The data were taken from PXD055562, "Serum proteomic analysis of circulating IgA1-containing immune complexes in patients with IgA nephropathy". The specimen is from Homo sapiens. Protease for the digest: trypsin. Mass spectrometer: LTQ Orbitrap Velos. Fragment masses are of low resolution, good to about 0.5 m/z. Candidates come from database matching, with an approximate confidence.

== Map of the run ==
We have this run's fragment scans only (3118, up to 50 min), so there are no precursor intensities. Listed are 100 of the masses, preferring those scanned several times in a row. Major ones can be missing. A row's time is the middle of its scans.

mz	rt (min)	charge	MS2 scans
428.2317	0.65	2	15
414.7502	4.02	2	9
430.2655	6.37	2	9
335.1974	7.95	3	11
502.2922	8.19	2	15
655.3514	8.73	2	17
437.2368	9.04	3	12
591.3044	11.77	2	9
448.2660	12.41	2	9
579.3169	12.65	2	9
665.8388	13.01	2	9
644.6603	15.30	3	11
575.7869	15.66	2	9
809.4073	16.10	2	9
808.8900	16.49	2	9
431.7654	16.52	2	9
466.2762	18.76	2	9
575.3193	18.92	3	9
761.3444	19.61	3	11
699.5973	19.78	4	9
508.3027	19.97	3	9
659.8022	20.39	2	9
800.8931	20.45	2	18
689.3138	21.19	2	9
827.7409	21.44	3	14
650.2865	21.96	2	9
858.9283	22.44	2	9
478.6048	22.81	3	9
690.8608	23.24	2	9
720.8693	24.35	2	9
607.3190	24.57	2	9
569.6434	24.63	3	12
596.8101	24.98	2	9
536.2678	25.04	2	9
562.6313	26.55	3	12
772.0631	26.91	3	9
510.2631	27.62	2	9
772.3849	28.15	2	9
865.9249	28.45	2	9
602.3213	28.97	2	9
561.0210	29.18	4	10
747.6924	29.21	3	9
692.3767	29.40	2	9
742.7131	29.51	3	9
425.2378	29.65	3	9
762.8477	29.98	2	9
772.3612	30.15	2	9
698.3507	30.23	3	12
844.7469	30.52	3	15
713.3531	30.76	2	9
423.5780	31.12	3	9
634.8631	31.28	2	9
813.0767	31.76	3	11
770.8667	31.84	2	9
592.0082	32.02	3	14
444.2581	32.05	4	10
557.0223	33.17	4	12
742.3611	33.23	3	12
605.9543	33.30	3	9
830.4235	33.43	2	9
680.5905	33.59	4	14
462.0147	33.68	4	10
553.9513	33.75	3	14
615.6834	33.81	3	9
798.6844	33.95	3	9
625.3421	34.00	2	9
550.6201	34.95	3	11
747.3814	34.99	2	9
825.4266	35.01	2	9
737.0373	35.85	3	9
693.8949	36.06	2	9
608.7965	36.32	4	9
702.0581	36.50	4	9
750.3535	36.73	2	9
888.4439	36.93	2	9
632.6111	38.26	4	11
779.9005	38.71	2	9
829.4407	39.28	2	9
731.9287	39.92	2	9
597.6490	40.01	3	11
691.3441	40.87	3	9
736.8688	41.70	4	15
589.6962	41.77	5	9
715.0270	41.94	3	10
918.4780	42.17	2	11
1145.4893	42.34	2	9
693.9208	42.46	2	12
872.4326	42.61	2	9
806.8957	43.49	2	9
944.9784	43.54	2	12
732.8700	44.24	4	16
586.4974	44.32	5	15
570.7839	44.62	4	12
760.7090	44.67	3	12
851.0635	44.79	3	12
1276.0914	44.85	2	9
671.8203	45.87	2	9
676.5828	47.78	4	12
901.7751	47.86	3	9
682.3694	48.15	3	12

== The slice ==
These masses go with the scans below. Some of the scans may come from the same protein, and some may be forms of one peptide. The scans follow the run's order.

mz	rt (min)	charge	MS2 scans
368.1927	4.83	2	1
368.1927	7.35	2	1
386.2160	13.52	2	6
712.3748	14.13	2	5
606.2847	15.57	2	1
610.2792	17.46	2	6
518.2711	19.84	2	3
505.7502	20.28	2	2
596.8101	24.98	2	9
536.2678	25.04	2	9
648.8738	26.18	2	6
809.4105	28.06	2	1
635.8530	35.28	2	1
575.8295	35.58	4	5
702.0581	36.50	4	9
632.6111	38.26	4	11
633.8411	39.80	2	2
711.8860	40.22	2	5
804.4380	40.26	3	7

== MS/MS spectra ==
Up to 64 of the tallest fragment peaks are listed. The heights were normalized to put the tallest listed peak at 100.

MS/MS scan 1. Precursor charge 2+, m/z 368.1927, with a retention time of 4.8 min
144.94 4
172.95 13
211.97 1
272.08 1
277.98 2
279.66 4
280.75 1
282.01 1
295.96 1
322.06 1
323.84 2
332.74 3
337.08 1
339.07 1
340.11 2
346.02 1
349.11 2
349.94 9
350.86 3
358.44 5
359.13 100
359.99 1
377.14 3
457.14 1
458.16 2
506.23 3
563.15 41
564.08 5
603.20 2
Peptide call: ATGFSPR
ID confidence: very strong
From: Immunoglobulin heavy constant mu (IGHM, P01871) (or a close relative)
Marked peaks: 506.23 [y4]; 563.15 [y5]; 332.74 [y6++]; 172.95 [b2]; 377.14 [b4]; 144.94 [a2]; 564.08 [y5 isotope]

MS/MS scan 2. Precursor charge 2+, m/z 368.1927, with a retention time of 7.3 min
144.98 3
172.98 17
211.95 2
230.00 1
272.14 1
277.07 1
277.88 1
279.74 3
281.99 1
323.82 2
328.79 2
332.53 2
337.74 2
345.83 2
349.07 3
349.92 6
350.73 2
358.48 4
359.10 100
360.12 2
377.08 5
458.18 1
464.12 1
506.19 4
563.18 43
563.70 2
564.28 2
Same precursor as scan 1, but 3 min later. Shared peaks include scan 1's b2, b4, y4 and y5.
Peptide call: ATGFSPR
ID confidence: very strong
From: Immunoglobulin heavy constant mu (IGHM, P01871) (or a close relative)
Marked peaks: 506.19 [y4]; 563.18 [y5]; 172.98 [b2]; 377.08 [b4]; 144.98 [a2]; 349.07 [a4]

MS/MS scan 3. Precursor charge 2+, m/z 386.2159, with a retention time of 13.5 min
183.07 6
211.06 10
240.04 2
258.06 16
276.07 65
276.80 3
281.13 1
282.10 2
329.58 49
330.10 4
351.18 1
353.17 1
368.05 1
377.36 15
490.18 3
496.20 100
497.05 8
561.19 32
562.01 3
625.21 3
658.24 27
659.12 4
Peptide call: LPAVDEK
ID confidence: very strong
From: Apolipoprotein C-II (APOC2, P02655)
Marked peaks: 276.07 [y2]; 490.18 [y4]; 561.19 [y5]; 658.24 [y6]; 329.58 [y6++]; 211.06 [b2]; 282.10 [b3]; 496.20 [b5]; 625.21 [b6]; 258.06 [y2-H2O]; 183.07 [a2]; 377.36 [parent-H2O++]; 497.05 [b5 isotope]; 562.01 [y5 isotope]; 659.12 [y6 isotope]

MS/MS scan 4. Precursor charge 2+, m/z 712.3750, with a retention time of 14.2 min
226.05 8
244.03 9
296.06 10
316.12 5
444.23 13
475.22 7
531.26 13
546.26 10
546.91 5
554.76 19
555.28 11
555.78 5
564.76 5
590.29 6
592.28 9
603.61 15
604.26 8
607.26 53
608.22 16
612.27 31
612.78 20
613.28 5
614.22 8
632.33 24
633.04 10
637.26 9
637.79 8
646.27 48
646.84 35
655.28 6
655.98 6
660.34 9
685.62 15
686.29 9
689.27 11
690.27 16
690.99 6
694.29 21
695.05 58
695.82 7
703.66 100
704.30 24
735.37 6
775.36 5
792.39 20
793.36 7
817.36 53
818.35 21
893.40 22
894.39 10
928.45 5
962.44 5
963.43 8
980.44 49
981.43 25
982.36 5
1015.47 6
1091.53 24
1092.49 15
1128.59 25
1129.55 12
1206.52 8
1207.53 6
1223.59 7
Peptide call: TVDKSTGKPTLYN
ID confidence: very strong
From: Immunoglobulin mu heavy chain (P0DOX6)
Marked peaks: 296.06 [y2]; 607.26 [y5]; 735.37 [y6]; 792.39 [y7]; 893.40 [y8]; 980.44 [y9]; 554.76 [y10++]; 1223.59 [y11]; 612.27 [y11++]; 316.12 [b3]; 444.23 [b4]; 531.26 [b5]; 632.33 [b6]; 689.27 [b7]; 817.36 [b8]; 1015.47 [b10]; 1128.59 [b11]; 564.76 [b11++]; 646.27 [b12++]; 590.29 [y5-NH3]; 775.36 [y7-NH3]; 962.44 [y9-H2O]; 963.43 [y9-NH3]; 1091.53 [y10-NH3]; 1206.52 [y11-NH3]; 614.22 [b6-H2O]; 604.26 [a6]; 703.66 [parent-H2O++]; 608.22 [y5 isotope]; 793.36 [y7 isotope]; 818.35 [b8 isotope]; 894.39 [y8 isotope]; 981.43 [y9 isotope]; 1092.49 [y10-NH3 isotope]; 1129.55 [b11 isotope]; 1207.53 [y11-NH3 isotope]

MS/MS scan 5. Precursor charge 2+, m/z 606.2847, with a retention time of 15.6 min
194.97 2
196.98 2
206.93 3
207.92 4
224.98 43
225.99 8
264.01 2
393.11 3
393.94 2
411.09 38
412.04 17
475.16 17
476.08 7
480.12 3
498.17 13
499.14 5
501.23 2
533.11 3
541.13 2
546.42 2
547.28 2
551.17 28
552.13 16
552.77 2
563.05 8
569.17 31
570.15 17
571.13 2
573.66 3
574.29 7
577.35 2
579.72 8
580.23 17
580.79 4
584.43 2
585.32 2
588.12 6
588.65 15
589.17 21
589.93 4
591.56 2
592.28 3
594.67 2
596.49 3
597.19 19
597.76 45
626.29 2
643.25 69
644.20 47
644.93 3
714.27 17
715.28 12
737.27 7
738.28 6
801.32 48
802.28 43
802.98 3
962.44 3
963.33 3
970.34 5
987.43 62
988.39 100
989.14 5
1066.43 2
Peptide call: SHWSAPAPQCK
ID confidence: very strong
From: C4b-binding protein alpha chain (C4BPA, P04003)
Marked peaks: 475.16 [y4]; 643.25 [y6]; 714.27 [y7]; 801.32 [y8]; 987.43 [y9]; 563.05 [y10++]; 224.98 [b2]; 411.09 [b3]; 498.17 [b4]; 569.17 [b5]; 737.27 [b7]; 962.44 [b9]; 970.34 [y9-NH3]; 206.93 [b2-H2O]; 393.11 [b3-H2O]; 480.12 [b4-H2O]; 551.17 [b5-H2O]; 541.13 [a5]; 597.19 [parent-H2O++]; 476.08 [y4 isotope]; 499.14 [b4 isotope]

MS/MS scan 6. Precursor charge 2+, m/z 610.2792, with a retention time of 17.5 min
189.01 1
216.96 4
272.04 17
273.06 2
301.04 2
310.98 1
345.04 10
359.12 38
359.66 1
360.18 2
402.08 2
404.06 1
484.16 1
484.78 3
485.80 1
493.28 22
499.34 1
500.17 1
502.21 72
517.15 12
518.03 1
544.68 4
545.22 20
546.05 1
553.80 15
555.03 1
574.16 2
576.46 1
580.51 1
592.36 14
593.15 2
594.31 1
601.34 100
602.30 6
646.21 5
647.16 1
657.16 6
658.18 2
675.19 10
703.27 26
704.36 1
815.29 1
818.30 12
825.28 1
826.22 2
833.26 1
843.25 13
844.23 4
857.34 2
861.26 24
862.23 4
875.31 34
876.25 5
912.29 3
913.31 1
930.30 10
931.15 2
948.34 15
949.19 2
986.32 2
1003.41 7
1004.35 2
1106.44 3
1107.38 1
Peptide call: ICQGDGTWSPR
ID confidence: very strong
From: C4b-binding protein alpha chain (C4BPA, P04003)
Marked peaks: 272.04 [y2]; 359.12 [y3]; 545.22 [y4]; 646.21 [y5]; 703.27 [y6]; 818.30 [y7]; 875.31 [y8]; 1003.41 [y9]; 502.21 [y9++]; 1106.44 [y10]; 553.80 [y10++]; 216.96 [b2]; 345.04 [b3]; 402.08 [b4]; 517.15 [b5]; 574.16 [b6]; 675.19 [b7]; 861.26 [b8]; 948.34 [b9]; 857.34 [y8-H2O]; 986.32 [y9-NH3]; 493.28 [y9-H2O++]; 544.68 [y10-H2O++]; 657.16 [b7-H2O]; 843.25 [b8-H2O]; 930.30 [b9-H2O]; 601.34 [parent-H2O++]; 518.03 [b5 isotope]; 546.05 [y4 isotope]; 704.36 [y6 isotope]; 862.23 [b8 isotope]; 876.25 [y8 isotope]; 931.15 [b9-H2O isotope]; 949.19 [b9 isotope]; 1004.35 [y9 isotope]; 1107.38 [y10 isotope]

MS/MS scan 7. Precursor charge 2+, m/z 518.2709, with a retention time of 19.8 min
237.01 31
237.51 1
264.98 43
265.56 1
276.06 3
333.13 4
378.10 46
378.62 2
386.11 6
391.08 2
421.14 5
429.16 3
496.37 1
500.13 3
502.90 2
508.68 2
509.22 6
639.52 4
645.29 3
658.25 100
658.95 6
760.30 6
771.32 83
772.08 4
Against scan 3, this peptide measures about 264.11 Da heavier. The peaks in common include scan 3's y2 and y6. Shifted by that mass: that scan's b5 to 760.30 (b7 here).
Peptide call: TYLPAVDEK
ID confidence: very strong
From: Apolipoprotein C-II (APOC2, P02655)
Marked peaks: 276.06 [y2]; 391.08 [y3]; 658.25 [y6]; 771.32 [y7]; 386.11 [y7++]; 264.98 [b2]; 378.10 [b3]; 645.29 [b6]; 760.30 [b7]; 237.01 [a2]; 509.22 [parent-H2O++]

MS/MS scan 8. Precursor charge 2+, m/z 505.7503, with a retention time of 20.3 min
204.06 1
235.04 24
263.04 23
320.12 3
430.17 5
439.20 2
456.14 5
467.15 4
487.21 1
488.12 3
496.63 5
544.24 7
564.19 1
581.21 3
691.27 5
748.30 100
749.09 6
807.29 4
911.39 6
Peptide call: VYGFNPEGK
ID confidence: very strong
From: Apolipoprotein B-100 (APOB, P04114)
Marked peaks: 204.06 [y2]; 430.17 [y4]; 544.24 [y5]; 691.27 [y6]; 748.30 [y7]; 911.39 [y8]; 456.14 [y8++]; 263.04 [b2]; 320.12 [b3]; 467.15 [b4]; 581.21 [b5]; 807.29 [b7]; 564.19 [b5-NH3]; 235.04 [a2]; 439.20 [a4]; 496.63 [parent-H2O++]

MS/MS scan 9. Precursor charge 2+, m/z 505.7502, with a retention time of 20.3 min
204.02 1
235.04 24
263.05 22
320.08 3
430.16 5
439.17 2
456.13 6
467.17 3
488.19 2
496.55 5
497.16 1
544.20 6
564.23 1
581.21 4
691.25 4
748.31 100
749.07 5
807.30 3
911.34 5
Same precursor as scan 8 and at about the same time. The peaks in common include scan 8's b7, y2, y4, y5, y6, y7, y8 and y8++.
Peptide call: VYGFNPEGK
ID confidence: very strong
From: Apolipoprotein B-100 (APOB, P04114)
Marked peaks: 204.02 [y2]; 430.16 [y4]; 544.20 [y5]; 691.25 [y6]; 748.31 [y7]; 911.34 [y8]; 456.13 [y8++]; 263.05 [b2]; 320.08 [b3]; 467.17 [b4]; 581.21 [b5]; 807.30 [b7]; 564.23 [b5-NH3]; 235.04 [a2]; 439.17 [a4]; 496.55 [parent-H2O++]

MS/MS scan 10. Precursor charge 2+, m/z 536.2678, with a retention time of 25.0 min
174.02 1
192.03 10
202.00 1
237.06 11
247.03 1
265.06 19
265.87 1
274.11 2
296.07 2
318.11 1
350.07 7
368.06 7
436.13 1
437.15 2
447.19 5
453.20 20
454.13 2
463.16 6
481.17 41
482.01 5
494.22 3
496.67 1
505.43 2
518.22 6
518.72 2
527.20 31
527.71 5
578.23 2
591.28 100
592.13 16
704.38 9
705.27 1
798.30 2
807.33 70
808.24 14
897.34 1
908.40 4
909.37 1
Peptide call: YTCLPGYVR
ID confidence: very strong
From: C4b-binding protein alpha chain (C4BPA, P04003)
Marked peaks: 274.11 [y2]; 437.15 [y3]; 494.22 [y4]; 591.28 [y5]; 704.38 [y6]; 807.33 [y7]; 908.40 [y8]; 265.06 [b2]; 368.06 [b3]; 481.17 [b4]; 578.23 [b5]; 798.30 [b7]; 897.34 [b8]; 247.03 [b2-H2O]; 350.07 [b3-H2O]; 463.16 [b4-H2O]; 237.06 [a2]; 453.20 [a4]; 527.20 [parent-H2O++]; 482.01 [b4 isotope]; 592.13 [y5 isotope]; 705.27 [y6 isotope]; 808.24 [y7 isotope]; 909.37 [y8 isotope]

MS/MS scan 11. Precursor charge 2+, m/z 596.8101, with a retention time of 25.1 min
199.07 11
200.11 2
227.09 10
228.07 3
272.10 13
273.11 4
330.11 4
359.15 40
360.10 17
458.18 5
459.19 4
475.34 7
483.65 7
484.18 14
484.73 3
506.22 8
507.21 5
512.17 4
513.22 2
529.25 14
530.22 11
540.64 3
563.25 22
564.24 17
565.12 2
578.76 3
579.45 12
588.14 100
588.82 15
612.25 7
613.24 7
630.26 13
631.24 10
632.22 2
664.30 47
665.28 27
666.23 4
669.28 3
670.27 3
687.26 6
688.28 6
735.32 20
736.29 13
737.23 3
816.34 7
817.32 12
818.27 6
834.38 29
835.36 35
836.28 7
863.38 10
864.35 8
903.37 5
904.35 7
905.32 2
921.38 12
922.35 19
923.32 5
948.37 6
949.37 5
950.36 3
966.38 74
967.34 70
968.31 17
Relative to scan 1, this peptide measures about 457.23 Da heavier. The peaks in common include scan 1's y4 and y5. Moved by the same mass: scan 1's b2 to 630.26 (b6 here), b4 to 834.38 (b8 here).
Peptide call: LICQATGFSPR
ID confidence: very strong
From: Immunoglobulin heavy constant mu (IGHM, P01871) (or a close relative)
Marked peaks: 272.10 [y2]; 359.15 [y3]; 506.22 [y4]; 563.25 [y5]; 664.30 [y6]; 735.32 [y7]; 863.38 [y8]; 966.38 [y9]; 484.18 [y9++]; 227.09 [b2]; 330.11 [b3]; 458.18 [b4]; 529.25 [b5]; 630.26 [b6]; 687.26 [b7]; 834.38 [b8]; 921.38 [b9]; 948.37 [y9-H2O]; 512.17 [b5-NH3]; 612.25 [b6-H2O]; 613.24 [b6-NH3]; 669.28 [b7-H2O]; 816.34 [b8-H2O]; 817.32 [b8-NH3]; 903.37 [b9-H2O]; 904.35 [b9-NH3]; 199.07 [a2]; 588.14 [parent-H2O++]; 818.27 [b8-NH3 isotope]; 905.32 [b9-NH3 isotope]

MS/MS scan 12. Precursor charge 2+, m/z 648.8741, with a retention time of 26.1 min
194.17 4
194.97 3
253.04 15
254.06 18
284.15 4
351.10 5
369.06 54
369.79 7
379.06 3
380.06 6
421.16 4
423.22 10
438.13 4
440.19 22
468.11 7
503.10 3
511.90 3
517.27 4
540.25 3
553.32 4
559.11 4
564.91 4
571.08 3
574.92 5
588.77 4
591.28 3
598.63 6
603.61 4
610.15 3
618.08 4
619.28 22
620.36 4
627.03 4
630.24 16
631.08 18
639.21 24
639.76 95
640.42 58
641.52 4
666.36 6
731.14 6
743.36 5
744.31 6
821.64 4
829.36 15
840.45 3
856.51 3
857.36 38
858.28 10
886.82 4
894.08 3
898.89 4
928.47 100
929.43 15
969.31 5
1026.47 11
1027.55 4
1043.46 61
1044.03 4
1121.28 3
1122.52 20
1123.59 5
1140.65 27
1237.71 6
Peptide call: RPDVYLLPPAR
ID confidence: very strong
From: Immunoglobulin heavy constant mu (IGHM, P01871) (or a close relative)
Marked peaks: 440.19 [y4]; 553.32 [y5]; 666.36 [y6]; 829.36 [y7]; 928.47 [y8]; 1043.46 [y9]; 1140.65 [y10]; 254.06 [b2]; 369.06 [b3]; 468.11 [b4]; 631.08 [b5]; 744.31 [b6]; 857.36 [b7]; 1122.52 [b10]; 423.22 [y4-NH3]; 1026.47 [y9-NH3]; 351.10 [b3-H2O]; 639.76 [parent-H2O++]; 858.28 [b7 isotope]; 929.43 [y8 isotope]; 1027.55 [y9-NH3 isotope]

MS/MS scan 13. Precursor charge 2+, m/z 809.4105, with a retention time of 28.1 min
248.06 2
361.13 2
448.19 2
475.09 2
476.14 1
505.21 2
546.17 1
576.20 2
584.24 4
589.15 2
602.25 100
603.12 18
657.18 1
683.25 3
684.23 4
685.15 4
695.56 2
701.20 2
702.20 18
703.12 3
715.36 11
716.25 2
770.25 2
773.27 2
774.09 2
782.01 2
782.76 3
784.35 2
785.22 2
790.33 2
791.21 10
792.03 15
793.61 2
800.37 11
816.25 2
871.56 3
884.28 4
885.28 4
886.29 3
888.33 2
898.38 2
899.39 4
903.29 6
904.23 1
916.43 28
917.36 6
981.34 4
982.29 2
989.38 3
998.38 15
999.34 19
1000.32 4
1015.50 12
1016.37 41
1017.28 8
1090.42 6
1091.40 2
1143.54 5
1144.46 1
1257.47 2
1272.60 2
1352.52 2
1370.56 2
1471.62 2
Peptide call: ICEEQVNSLPGSITK
ID confidence: very strong
From: Complement C3 (C3, P01024)
Marked peaks: 248.06 [y2]; 361.13 [y3]; 448.19 [y4]; 505.21 [y5]; 602.25 [y6]; 715.36 [y7]; 916.43 [y9]; 1015.50 [y10]; 1143.54 [y11]; 701.20 [y13++]; 475.09 [b4]; 603.12 [b5]; 702.20 [b6]; 816.25 [b7]; 903.29 [b8]; 1016.37 [b9]; 1257.47 [b12]; 1370.56 [b13]; 1471.62 [b14]; 584.24 [y6-H2O]; 784.35 [y8-H2O]; 898.38 [y9-H2O]; 899.39 [y9-NH3]; 684.23 [b6-H2O]; 998.38 [b9-H2O]; 999.34 [b9-NH3]; 1352.52 [b13-H2O]; 800.37 [parent-H2O++]; 703.12 [b6 isotope]; 716.25 [y7 isotope]; 904.23 [b8 isotope]; 917.36 [y9 isotope]; 1000.32 [b9-NH3 isotope]; 1017.28 [b9 isotope]; 1144.46 [y11 isotope]

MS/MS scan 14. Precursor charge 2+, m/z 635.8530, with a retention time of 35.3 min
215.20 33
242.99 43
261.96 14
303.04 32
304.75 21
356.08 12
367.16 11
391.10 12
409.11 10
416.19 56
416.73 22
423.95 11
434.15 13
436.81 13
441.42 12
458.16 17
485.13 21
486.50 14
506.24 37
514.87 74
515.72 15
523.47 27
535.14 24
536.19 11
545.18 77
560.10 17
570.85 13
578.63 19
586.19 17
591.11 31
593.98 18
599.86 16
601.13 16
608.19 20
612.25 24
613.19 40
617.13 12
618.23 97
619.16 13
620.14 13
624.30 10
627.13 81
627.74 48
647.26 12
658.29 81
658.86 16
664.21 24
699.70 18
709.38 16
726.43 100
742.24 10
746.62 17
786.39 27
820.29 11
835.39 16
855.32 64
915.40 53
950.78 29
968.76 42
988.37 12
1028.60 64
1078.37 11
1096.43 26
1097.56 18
Peptide call: LEIEQLELQR
ID confidence: very strong
From: C4b-binding protein alpha chain (C4BPA, P04003)
Marked peaks: 303.04 [y2]; 416.19 [y3]; 545.18 [y4]; 658.29 [y5]; 786.39 [y6]; 915.40 [y7]; 458.16 [y7++]; 1028.60 [y8]; 514.87 [y8++]; 242.99 [b2]; 356.08 [b3]; 485.13 [b4]; 613.19 [b5]; 726.43 [b6]; 855.32 [b7]; 1096.43 [b9]; 709.38 [b6-NH3]; 215.20 [a2]; 627.13 [parent-H2O++]; 627.74 [parent-NH3++]; 1097.56 [b9 isotope]

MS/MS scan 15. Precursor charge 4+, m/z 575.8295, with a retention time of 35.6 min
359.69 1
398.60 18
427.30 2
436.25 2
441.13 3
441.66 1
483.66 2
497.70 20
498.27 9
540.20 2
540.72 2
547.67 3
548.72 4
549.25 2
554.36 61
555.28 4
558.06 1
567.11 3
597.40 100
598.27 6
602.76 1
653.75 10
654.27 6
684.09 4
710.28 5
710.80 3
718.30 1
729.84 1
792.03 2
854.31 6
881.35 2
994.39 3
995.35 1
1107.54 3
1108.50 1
Peptide call: LHRPDVYLLPPAREQLNLR
ID confidence: strong
From: Immunoglobulin heavy constant mu (IGHM, P01871) (or a close relative)
Marked peaks: 548.72 [y9++]; 597.40 [y10++]; 398.60 [y10+++]; 653.75 [y11++]; 710.28 [y12++]; 684.09 [y17+++]; 994.39 [b8]; 497.70 [b8++]; 1107.54 [b9]; 554.36 [b9++]; 995.35 [b8 isotope]; 1108.50 [b9 isotope]

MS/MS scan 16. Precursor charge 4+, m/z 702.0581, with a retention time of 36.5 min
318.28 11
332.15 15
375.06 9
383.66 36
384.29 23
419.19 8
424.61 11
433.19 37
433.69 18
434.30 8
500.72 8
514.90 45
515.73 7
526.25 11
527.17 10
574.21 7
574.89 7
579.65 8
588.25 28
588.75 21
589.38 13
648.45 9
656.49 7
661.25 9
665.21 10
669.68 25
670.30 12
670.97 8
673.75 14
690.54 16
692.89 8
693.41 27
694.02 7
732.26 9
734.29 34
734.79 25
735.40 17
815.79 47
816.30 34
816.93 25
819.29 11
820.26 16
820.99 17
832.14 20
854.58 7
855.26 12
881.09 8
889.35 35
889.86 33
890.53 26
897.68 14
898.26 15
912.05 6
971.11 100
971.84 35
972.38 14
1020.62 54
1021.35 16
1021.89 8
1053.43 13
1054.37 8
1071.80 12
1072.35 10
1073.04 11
Peptide call: SRPANHCVYFYGDEISFSCHETSR
ID confidence: very strong
From: C4b-binding protein alpha chain (C4BPA, P04003)
Marked peaks: 732.26 [y6]; 819.29 [y7]; 1053.43 [y9]; 648.45 [y11++]; 734.29 [y13++]; 815.79 [y14++]; 889.35 [y15++]; 971.11 [y16++]; 1020.62 [y17++]; 1071.80 [y18++]; 526.25 [b5]; 332.15 [b6++]; 383.66 [b7++]; 433.19 [b8++]; 514.90 [b9++]; 588.25 [b10++]; 820.26 [b14++]; 1054.37 [y9 isotope]

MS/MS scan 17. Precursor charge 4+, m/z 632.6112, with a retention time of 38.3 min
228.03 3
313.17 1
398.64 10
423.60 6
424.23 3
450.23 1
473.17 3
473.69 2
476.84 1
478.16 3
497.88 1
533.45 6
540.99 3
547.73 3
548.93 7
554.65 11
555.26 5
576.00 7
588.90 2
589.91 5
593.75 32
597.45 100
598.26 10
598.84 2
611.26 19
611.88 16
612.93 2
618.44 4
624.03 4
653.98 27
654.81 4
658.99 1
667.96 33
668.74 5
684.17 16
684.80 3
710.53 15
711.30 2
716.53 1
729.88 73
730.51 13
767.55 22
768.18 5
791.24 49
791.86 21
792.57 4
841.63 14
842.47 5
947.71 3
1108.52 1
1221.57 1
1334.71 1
Relative to scan 15, this peptide measures about 227.13 Da heavier. Shared peaks include that scan's y9++, y10++, y11++, y12++ and y17+++. Shifted by that mass, divided by the ion's charge: scan 15's b8++ to 611.26 (b11++ here), b9 to 1334.71 (b12 here), b9++ to 667.96 (b12++ here).
Peptide call: GVALHRPDVYLLPPAREQLNLR
ID confidence: very strong
From: Immunoglobulin heavy constant mu (IGHM, P01871) (or a close relative)
Marked peaks: 548.93 [y9++]; 597.45 [y10++]; 653.98 [y11++]; 710.53 [y12++]; 841.63 [y14++]; 947.71 [y16++]; 684.17 [y17+++]; 729.88 [y18+++]; 767.55 [y19+++]; 791.24 [y20+++]; 228.03 [b3]; 473.17 [b9++]; 554.65 [b10++]; 611.26 [b11++]; 1334.71 [b12]; 667.96 [b12++]; 593.75 [y15-H2O+++]

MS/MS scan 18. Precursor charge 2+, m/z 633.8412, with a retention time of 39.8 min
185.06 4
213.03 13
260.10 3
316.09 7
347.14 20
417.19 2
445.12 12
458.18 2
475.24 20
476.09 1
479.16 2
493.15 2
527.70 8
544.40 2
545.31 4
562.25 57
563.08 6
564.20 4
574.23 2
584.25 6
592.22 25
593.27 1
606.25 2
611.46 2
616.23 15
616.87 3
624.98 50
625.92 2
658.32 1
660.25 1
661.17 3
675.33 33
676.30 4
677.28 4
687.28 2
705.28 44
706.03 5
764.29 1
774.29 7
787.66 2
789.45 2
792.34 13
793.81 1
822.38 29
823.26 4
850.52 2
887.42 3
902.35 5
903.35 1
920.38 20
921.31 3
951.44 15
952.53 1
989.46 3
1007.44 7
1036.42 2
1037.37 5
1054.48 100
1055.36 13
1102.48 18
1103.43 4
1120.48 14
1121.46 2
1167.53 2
Peptide call: VLCEFISQSIK
ID confidence: very strong
From: Apolipoprotein B-100 (APOB, P04114)
Marked peaks: 260.10 [y2]; 347.14 [y3]; 475.24 [y4]; 562.25 [y5]; 675.33 [y6]; 822.38 [y7]; 951.44 [y8]; 1054.48 [y9]; 527.70 [y9++]; 1167.53 [y10]; 584.25 [y10++]; 213.03 [b2]; 316.09 [b3]; 445.12 [b4]; 592.22 [b5]; 705.28 [b6]; 792.34 [b7]; 920.38 [b8]; 1007.44 [b9]; 1120.48 [b10]; 545.31 [y5-NH3]; 1036.42 [y9-H2O]; 1037.37 [y9-NH3]; 574.23 [b5-H2O]; 687.28 [b6-H2O]; 774.29 [b7-H2O]; 902.35 [b8-H2O]; 989.46 [b9-H2O]; 1102.48 [b10-H2O]; 185.06 [a2]; 677.28 [a6]; 624.98 [parent-H2O++]; 476.09 [y4 isotope]; 563.08 [y5 isotope]; 593.27 [b5 isotope]; 676.30 [y6 isotope]; 823.26 [y7 isotope]; 921.31 [b8 isotope]; 952.53 [y8 isotope]; 1055.36 [y9 isotope]; 1121.46 [b10 isotope]

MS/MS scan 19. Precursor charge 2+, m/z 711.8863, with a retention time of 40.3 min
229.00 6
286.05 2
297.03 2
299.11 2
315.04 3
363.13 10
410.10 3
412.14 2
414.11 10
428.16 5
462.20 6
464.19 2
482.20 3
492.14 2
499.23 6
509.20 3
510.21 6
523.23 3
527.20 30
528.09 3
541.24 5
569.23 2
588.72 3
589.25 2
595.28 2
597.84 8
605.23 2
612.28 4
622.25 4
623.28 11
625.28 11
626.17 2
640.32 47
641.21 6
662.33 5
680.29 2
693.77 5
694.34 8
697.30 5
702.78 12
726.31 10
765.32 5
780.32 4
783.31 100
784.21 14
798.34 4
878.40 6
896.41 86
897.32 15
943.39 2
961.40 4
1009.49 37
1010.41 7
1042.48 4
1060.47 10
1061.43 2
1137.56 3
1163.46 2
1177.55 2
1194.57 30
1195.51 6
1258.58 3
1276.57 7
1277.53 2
Peptide call: VEGQILGTYVCIK
ID confidence: very strong
From: C4b-binding protein beta chain (C4BPB, P20851)
Marked peaks: 363.13 [y3]; 462.20 [y4]; 625.28 [y5]; 726.31 [y6]; 783.31 [y7]; 896.41 [y8]; 1009.49 [y9]; 1137.56 [y10]; 1194.57 [y11]; 597.84 [y11++]; 662.33 [y12++]; 229.00 [b2]; 286.05 [b3]; 414.11 [b4]; 527.20 [b5]; 640.32 [b6]; 697.30 [b7]; 798.34 [b8]; 961.40 [b9]; 1060.47 [b10]; 1163.46 [b11]; 1276.57 [b12]; 765.32 [y7-H2O]; 878.40 [y8-H2O]; 1177.55 [y11-NH3]; 509.20 [b5-H2O]; 510.21 [b5-NH3]; 622.25 [b6-H2O]; 623.28 [b6-NH3]; 680.29 [b7-NH3]; 780.32 [b8-H2O]; 943.39 [b9-H2O]; 1042.48 [b10-H2O]; 1258.58 [b12-H2O]; 499.23 [a5]; 612.28 [a6]; 702.78 [parent-H2O++]; 528.09 [b5 isotope]; 626.17 [y5 isotope]; 641.21 [b6 isotope]; 784.21 [y7 isotope]; 897.32 [y8 isotope]; 1010.41 [y9 isotope]; 1061.43 [b10 isotope]; 1195.51 [y11 isotope]; 1277.53 [b12 isotope]

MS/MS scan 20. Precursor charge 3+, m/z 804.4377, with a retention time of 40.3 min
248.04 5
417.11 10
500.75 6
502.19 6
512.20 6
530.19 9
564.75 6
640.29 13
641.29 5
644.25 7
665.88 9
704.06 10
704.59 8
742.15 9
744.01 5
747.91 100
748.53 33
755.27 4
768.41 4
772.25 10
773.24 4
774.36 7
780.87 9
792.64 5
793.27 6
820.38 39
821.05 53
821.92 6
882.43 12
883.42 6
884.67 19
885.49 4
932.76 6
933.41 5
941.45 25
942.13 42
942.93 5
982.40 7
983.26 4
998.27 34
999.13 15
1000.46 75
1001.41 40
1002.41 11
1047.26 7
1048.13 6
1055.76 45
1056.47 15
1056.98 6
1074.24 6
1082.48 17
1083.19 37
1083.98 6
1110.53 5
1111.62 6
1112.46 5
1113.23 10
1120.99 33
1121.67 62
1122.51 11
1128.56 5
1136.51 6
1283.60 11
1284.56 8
Peptide call: AVMDINKPGPLFKPENGLLETK
ID confidence: very strong
From: Vitamin K-dependent protein S (PROS1, P07225)
Marked peaks: 248.04 [y2]; 774.36 [y7]; 1000.46 [y9]; 500.75 [y9++]; 1128.56 [y10]; 564.75 [y10++]; 820.38 [y15++]; 884.67 [y16++]; 941.45 [y17++]; 998.27 [y18++]; 665.88 [y18+++]; 1055.76 [y19++]; 704.06 [y19+++]; 1120.99 [y20++]; 747.91 [y20+++]; 780.87 [y21+++]; 417.11 [b4]; 530.19 [b5]; 644.25 [b6]; 1136.51 [b11]; 1283.60 [b12]; 1082.48 [b20++]; 982.40 [y9-H2O]; 1110.53 [y10-H2O]; 1111.62 [y10-NH3]; 502.19 [a5]; 772.25 [b7 or y14++]; 983.26 [y9-H2O isotope]; 1001.41 [y9 isotope]; 1112.46 [y10-NH3 isotope]; 1284.56 [b12 isotope]

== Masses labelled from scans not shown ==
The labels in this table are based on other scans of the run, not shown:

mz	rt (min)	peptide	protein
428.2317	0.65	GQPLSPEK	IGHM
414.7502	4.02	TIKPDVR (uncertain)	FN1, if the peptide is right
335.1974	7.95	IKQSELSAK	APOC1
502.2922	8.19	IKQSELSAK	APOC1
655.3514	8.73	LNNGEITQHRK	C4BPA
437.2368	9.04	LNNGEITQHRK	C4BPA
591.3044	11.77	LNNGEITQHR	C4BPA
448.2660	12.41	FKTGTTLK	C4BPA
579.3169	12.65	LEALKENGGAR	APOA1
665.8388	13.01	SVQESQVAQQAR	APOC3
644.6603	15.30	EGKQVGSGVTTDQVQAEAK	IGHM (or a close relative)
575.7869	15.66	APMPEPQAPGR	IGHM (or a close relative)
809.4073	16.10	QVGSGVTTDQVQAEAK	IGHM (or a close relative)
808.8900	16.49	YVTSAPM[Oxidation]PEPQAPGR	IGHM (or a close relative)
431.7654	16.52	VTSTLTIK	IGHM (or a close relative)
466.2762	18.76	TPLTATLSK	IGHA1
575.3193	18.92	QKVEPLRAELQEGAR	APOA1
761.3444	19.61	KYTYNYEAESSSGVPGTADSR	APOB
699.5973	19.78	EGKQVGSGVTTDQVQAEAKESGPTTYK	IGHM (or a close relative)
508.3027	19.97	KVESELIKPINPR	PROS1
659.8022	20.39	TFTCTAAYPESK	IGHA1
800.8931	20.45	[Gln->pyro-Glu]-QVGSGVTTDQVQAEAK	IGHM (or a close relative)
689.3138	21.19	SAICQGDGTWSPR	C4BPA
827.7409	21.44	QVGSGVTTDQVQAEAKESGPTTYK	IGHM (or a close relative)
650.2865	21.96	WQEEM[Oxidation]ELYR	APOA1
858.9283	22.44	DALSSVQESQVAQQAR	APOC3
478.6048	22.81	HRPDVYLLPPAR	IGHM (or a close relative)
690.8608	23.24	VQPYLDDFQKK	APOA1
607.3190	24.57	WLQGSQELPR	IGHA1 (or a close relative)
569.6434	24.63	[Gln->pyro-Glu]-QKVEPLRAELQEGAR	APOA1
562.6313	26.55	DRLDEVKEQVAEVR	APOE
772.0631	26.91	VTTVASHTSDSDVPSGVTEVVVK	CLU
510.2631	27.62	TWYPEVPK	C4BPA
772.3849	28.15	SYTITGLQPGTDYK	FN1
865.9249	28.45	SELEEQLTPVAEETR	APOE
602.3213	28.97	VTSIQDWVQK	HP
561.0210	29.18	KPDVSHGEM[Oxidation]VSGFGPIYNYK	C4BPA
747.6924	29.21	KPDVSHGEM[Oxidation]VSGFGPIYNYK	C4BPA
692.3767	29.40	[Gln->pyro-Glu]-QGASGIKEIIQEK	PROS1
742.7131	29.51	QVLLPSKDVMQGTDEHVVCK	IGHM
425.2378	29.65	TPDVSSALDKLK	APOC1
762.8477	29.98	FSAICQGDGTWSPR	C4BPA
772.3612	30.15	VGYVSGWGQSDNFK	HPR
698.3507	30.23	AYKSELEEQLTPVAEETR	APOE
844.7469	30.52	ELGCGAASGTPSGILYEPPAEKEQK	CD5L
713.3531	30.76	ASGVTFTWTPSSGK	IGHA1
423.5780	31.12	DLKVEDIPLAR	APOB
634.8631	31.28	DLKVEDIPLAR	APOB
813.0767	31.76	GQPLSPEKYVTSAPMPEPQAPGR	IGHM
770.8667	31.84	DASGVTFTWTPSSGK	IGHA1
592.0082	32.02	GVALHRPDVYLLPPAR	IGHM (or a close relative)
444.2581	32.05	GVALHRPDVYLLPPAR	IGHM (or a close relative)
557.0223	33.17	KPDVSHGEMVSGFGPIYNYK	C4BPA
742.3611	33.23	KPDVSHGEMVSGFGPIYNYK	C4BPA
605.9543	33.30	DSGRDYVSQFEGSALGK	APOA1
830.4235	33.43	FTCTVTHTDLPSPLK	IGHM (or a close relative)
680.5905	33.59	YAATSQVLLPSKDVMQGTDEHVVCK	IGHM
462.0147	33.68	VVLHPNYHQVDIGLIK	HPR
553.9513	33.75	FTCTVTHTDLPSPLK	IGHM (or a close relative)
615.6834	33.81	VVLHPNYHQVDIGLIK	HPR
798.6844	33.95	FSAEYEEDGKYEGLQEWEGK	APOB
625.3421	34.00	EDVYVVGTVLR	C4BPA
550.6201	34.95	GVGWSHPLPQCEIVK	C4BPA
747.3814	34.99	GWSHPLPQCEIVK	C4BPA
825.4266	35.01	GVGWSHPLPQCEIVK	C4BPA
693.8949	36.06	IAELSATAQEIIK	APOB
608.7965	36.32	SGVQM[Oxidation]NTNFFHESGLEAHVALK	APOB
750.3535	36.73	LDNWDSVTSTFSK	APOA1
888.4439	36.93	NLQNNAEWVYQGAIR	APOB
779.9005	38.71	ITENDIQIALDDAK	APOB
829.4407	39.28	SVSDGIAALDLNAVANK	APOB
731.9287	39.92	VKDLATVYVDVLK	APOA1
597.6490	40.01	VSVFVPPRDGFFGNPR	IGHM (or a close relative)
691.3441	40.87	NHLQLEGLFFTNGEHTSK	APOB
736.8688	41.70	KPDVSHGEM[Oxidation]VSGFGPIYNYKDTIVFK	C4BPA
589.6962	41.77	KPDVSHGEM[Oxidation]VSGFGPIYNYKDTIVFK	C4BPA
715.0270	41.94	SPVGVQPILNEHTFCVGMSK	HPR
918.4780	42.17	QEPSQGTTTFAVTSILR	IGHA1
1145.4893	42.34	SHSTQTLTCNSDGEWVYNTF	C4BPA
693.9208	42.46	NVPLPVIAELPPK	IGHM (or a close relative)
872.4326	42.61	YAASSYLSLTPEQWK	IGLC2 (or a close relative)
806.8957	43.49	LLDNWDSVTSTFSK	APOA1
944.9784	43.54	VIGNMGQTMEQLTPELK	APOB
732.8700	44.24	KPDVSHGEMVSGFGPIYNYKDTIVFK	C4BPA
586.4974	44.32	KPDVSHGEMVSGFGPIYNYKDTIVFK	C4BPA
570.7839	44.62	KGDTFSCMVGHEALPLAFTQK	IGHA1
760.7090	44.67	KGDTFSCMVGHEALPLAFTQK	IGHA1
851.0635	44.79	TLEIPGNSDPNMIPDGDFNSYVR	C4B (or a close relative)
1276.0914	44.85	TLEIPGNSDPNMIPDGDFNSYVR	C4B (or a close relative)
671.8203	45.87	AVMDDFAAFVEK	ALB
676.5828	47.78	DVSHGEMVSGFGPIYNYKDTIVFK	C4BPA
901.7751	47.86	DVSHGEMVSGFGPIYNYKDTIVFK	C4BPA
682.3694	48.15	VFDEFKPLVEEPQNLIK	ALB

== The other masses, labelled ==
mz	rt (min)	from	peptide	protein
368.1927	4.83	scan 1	ATGFSPR	IGHM (or a close relative)
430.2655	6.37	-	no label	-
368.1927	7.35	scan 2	ATGFSPR	IGHM (or a close relative)
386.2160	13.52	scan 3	LPAVDEK	APOC2
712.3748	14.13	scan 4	TVDKSTGKPTLYN	Immunoglobulin mu heavy chain (P0DOX6)
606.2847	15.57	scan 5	SHWSAPAPQCK	C4BPA
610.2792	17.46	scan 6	ICQGDGTWSPR	C4BPA
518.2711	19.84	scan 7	TYLPAVDEK	APOC2
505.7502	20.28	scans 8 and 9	VYGFNPEGK	APOB
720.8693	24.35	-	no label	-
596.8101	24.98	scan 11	LICQATGFSPR	IGHM (or a close relative)
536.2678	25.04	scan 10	YTCLPGYVR	C4BPA
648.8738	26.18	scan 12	RPDVYLLPPAR	IGHM (or a close relative)
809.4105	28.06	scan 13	ICEEQVNSLPGSITK	C3
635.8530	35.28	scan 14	LEIEQLELQR	C4BPA
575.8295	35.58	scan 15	LHRPDVYLLPPAREQLNLR	IGHM (or a close relative)
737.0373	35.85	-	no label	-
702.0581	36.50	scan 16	SRPANHCVYFYGDEISFSCHETSR	C4BPA
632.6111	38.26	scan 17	GVALHRPDVYLLPPAREQLNLR	IGHM (or a close relative)
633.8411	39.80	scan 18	VLCEFISQSIK	APOB
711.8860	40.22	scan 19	VEGQILGTYVCIK	C4BPB
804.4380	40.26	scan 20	AVMDINKPGPLFKPENGLLETK	PROS1

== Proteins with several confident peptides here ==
- Scans 1, 2, 11, 12, 15 and 17: 5 peptides of Immunoglobulin heavy constant mu (IGHM, P01871). These scans cover residues 132-142 and 323-344 of its 474 residues. Each could also come from a close relative.
- Scans 3 and 7: 2 peptides of Apolipoprotein C-II (APOC2, P02655). These scans cover residues 62-70 of its 101 residues.
- Scans 5, 6, 10, 14 and 16: 5 peptides of C4b-binding protein alpha chain (C4BPA, P04003). These scans cover residues 79-87, 381-404, 408-418, 471-481 and 576-585 of its 597 residues.
- Scans 8, 9 and 18: 2 peptides of Apolipoprotein B-100 (APOB, P04114). These scans cover residues 102-110 and 3192-3202 of its 4563 residues.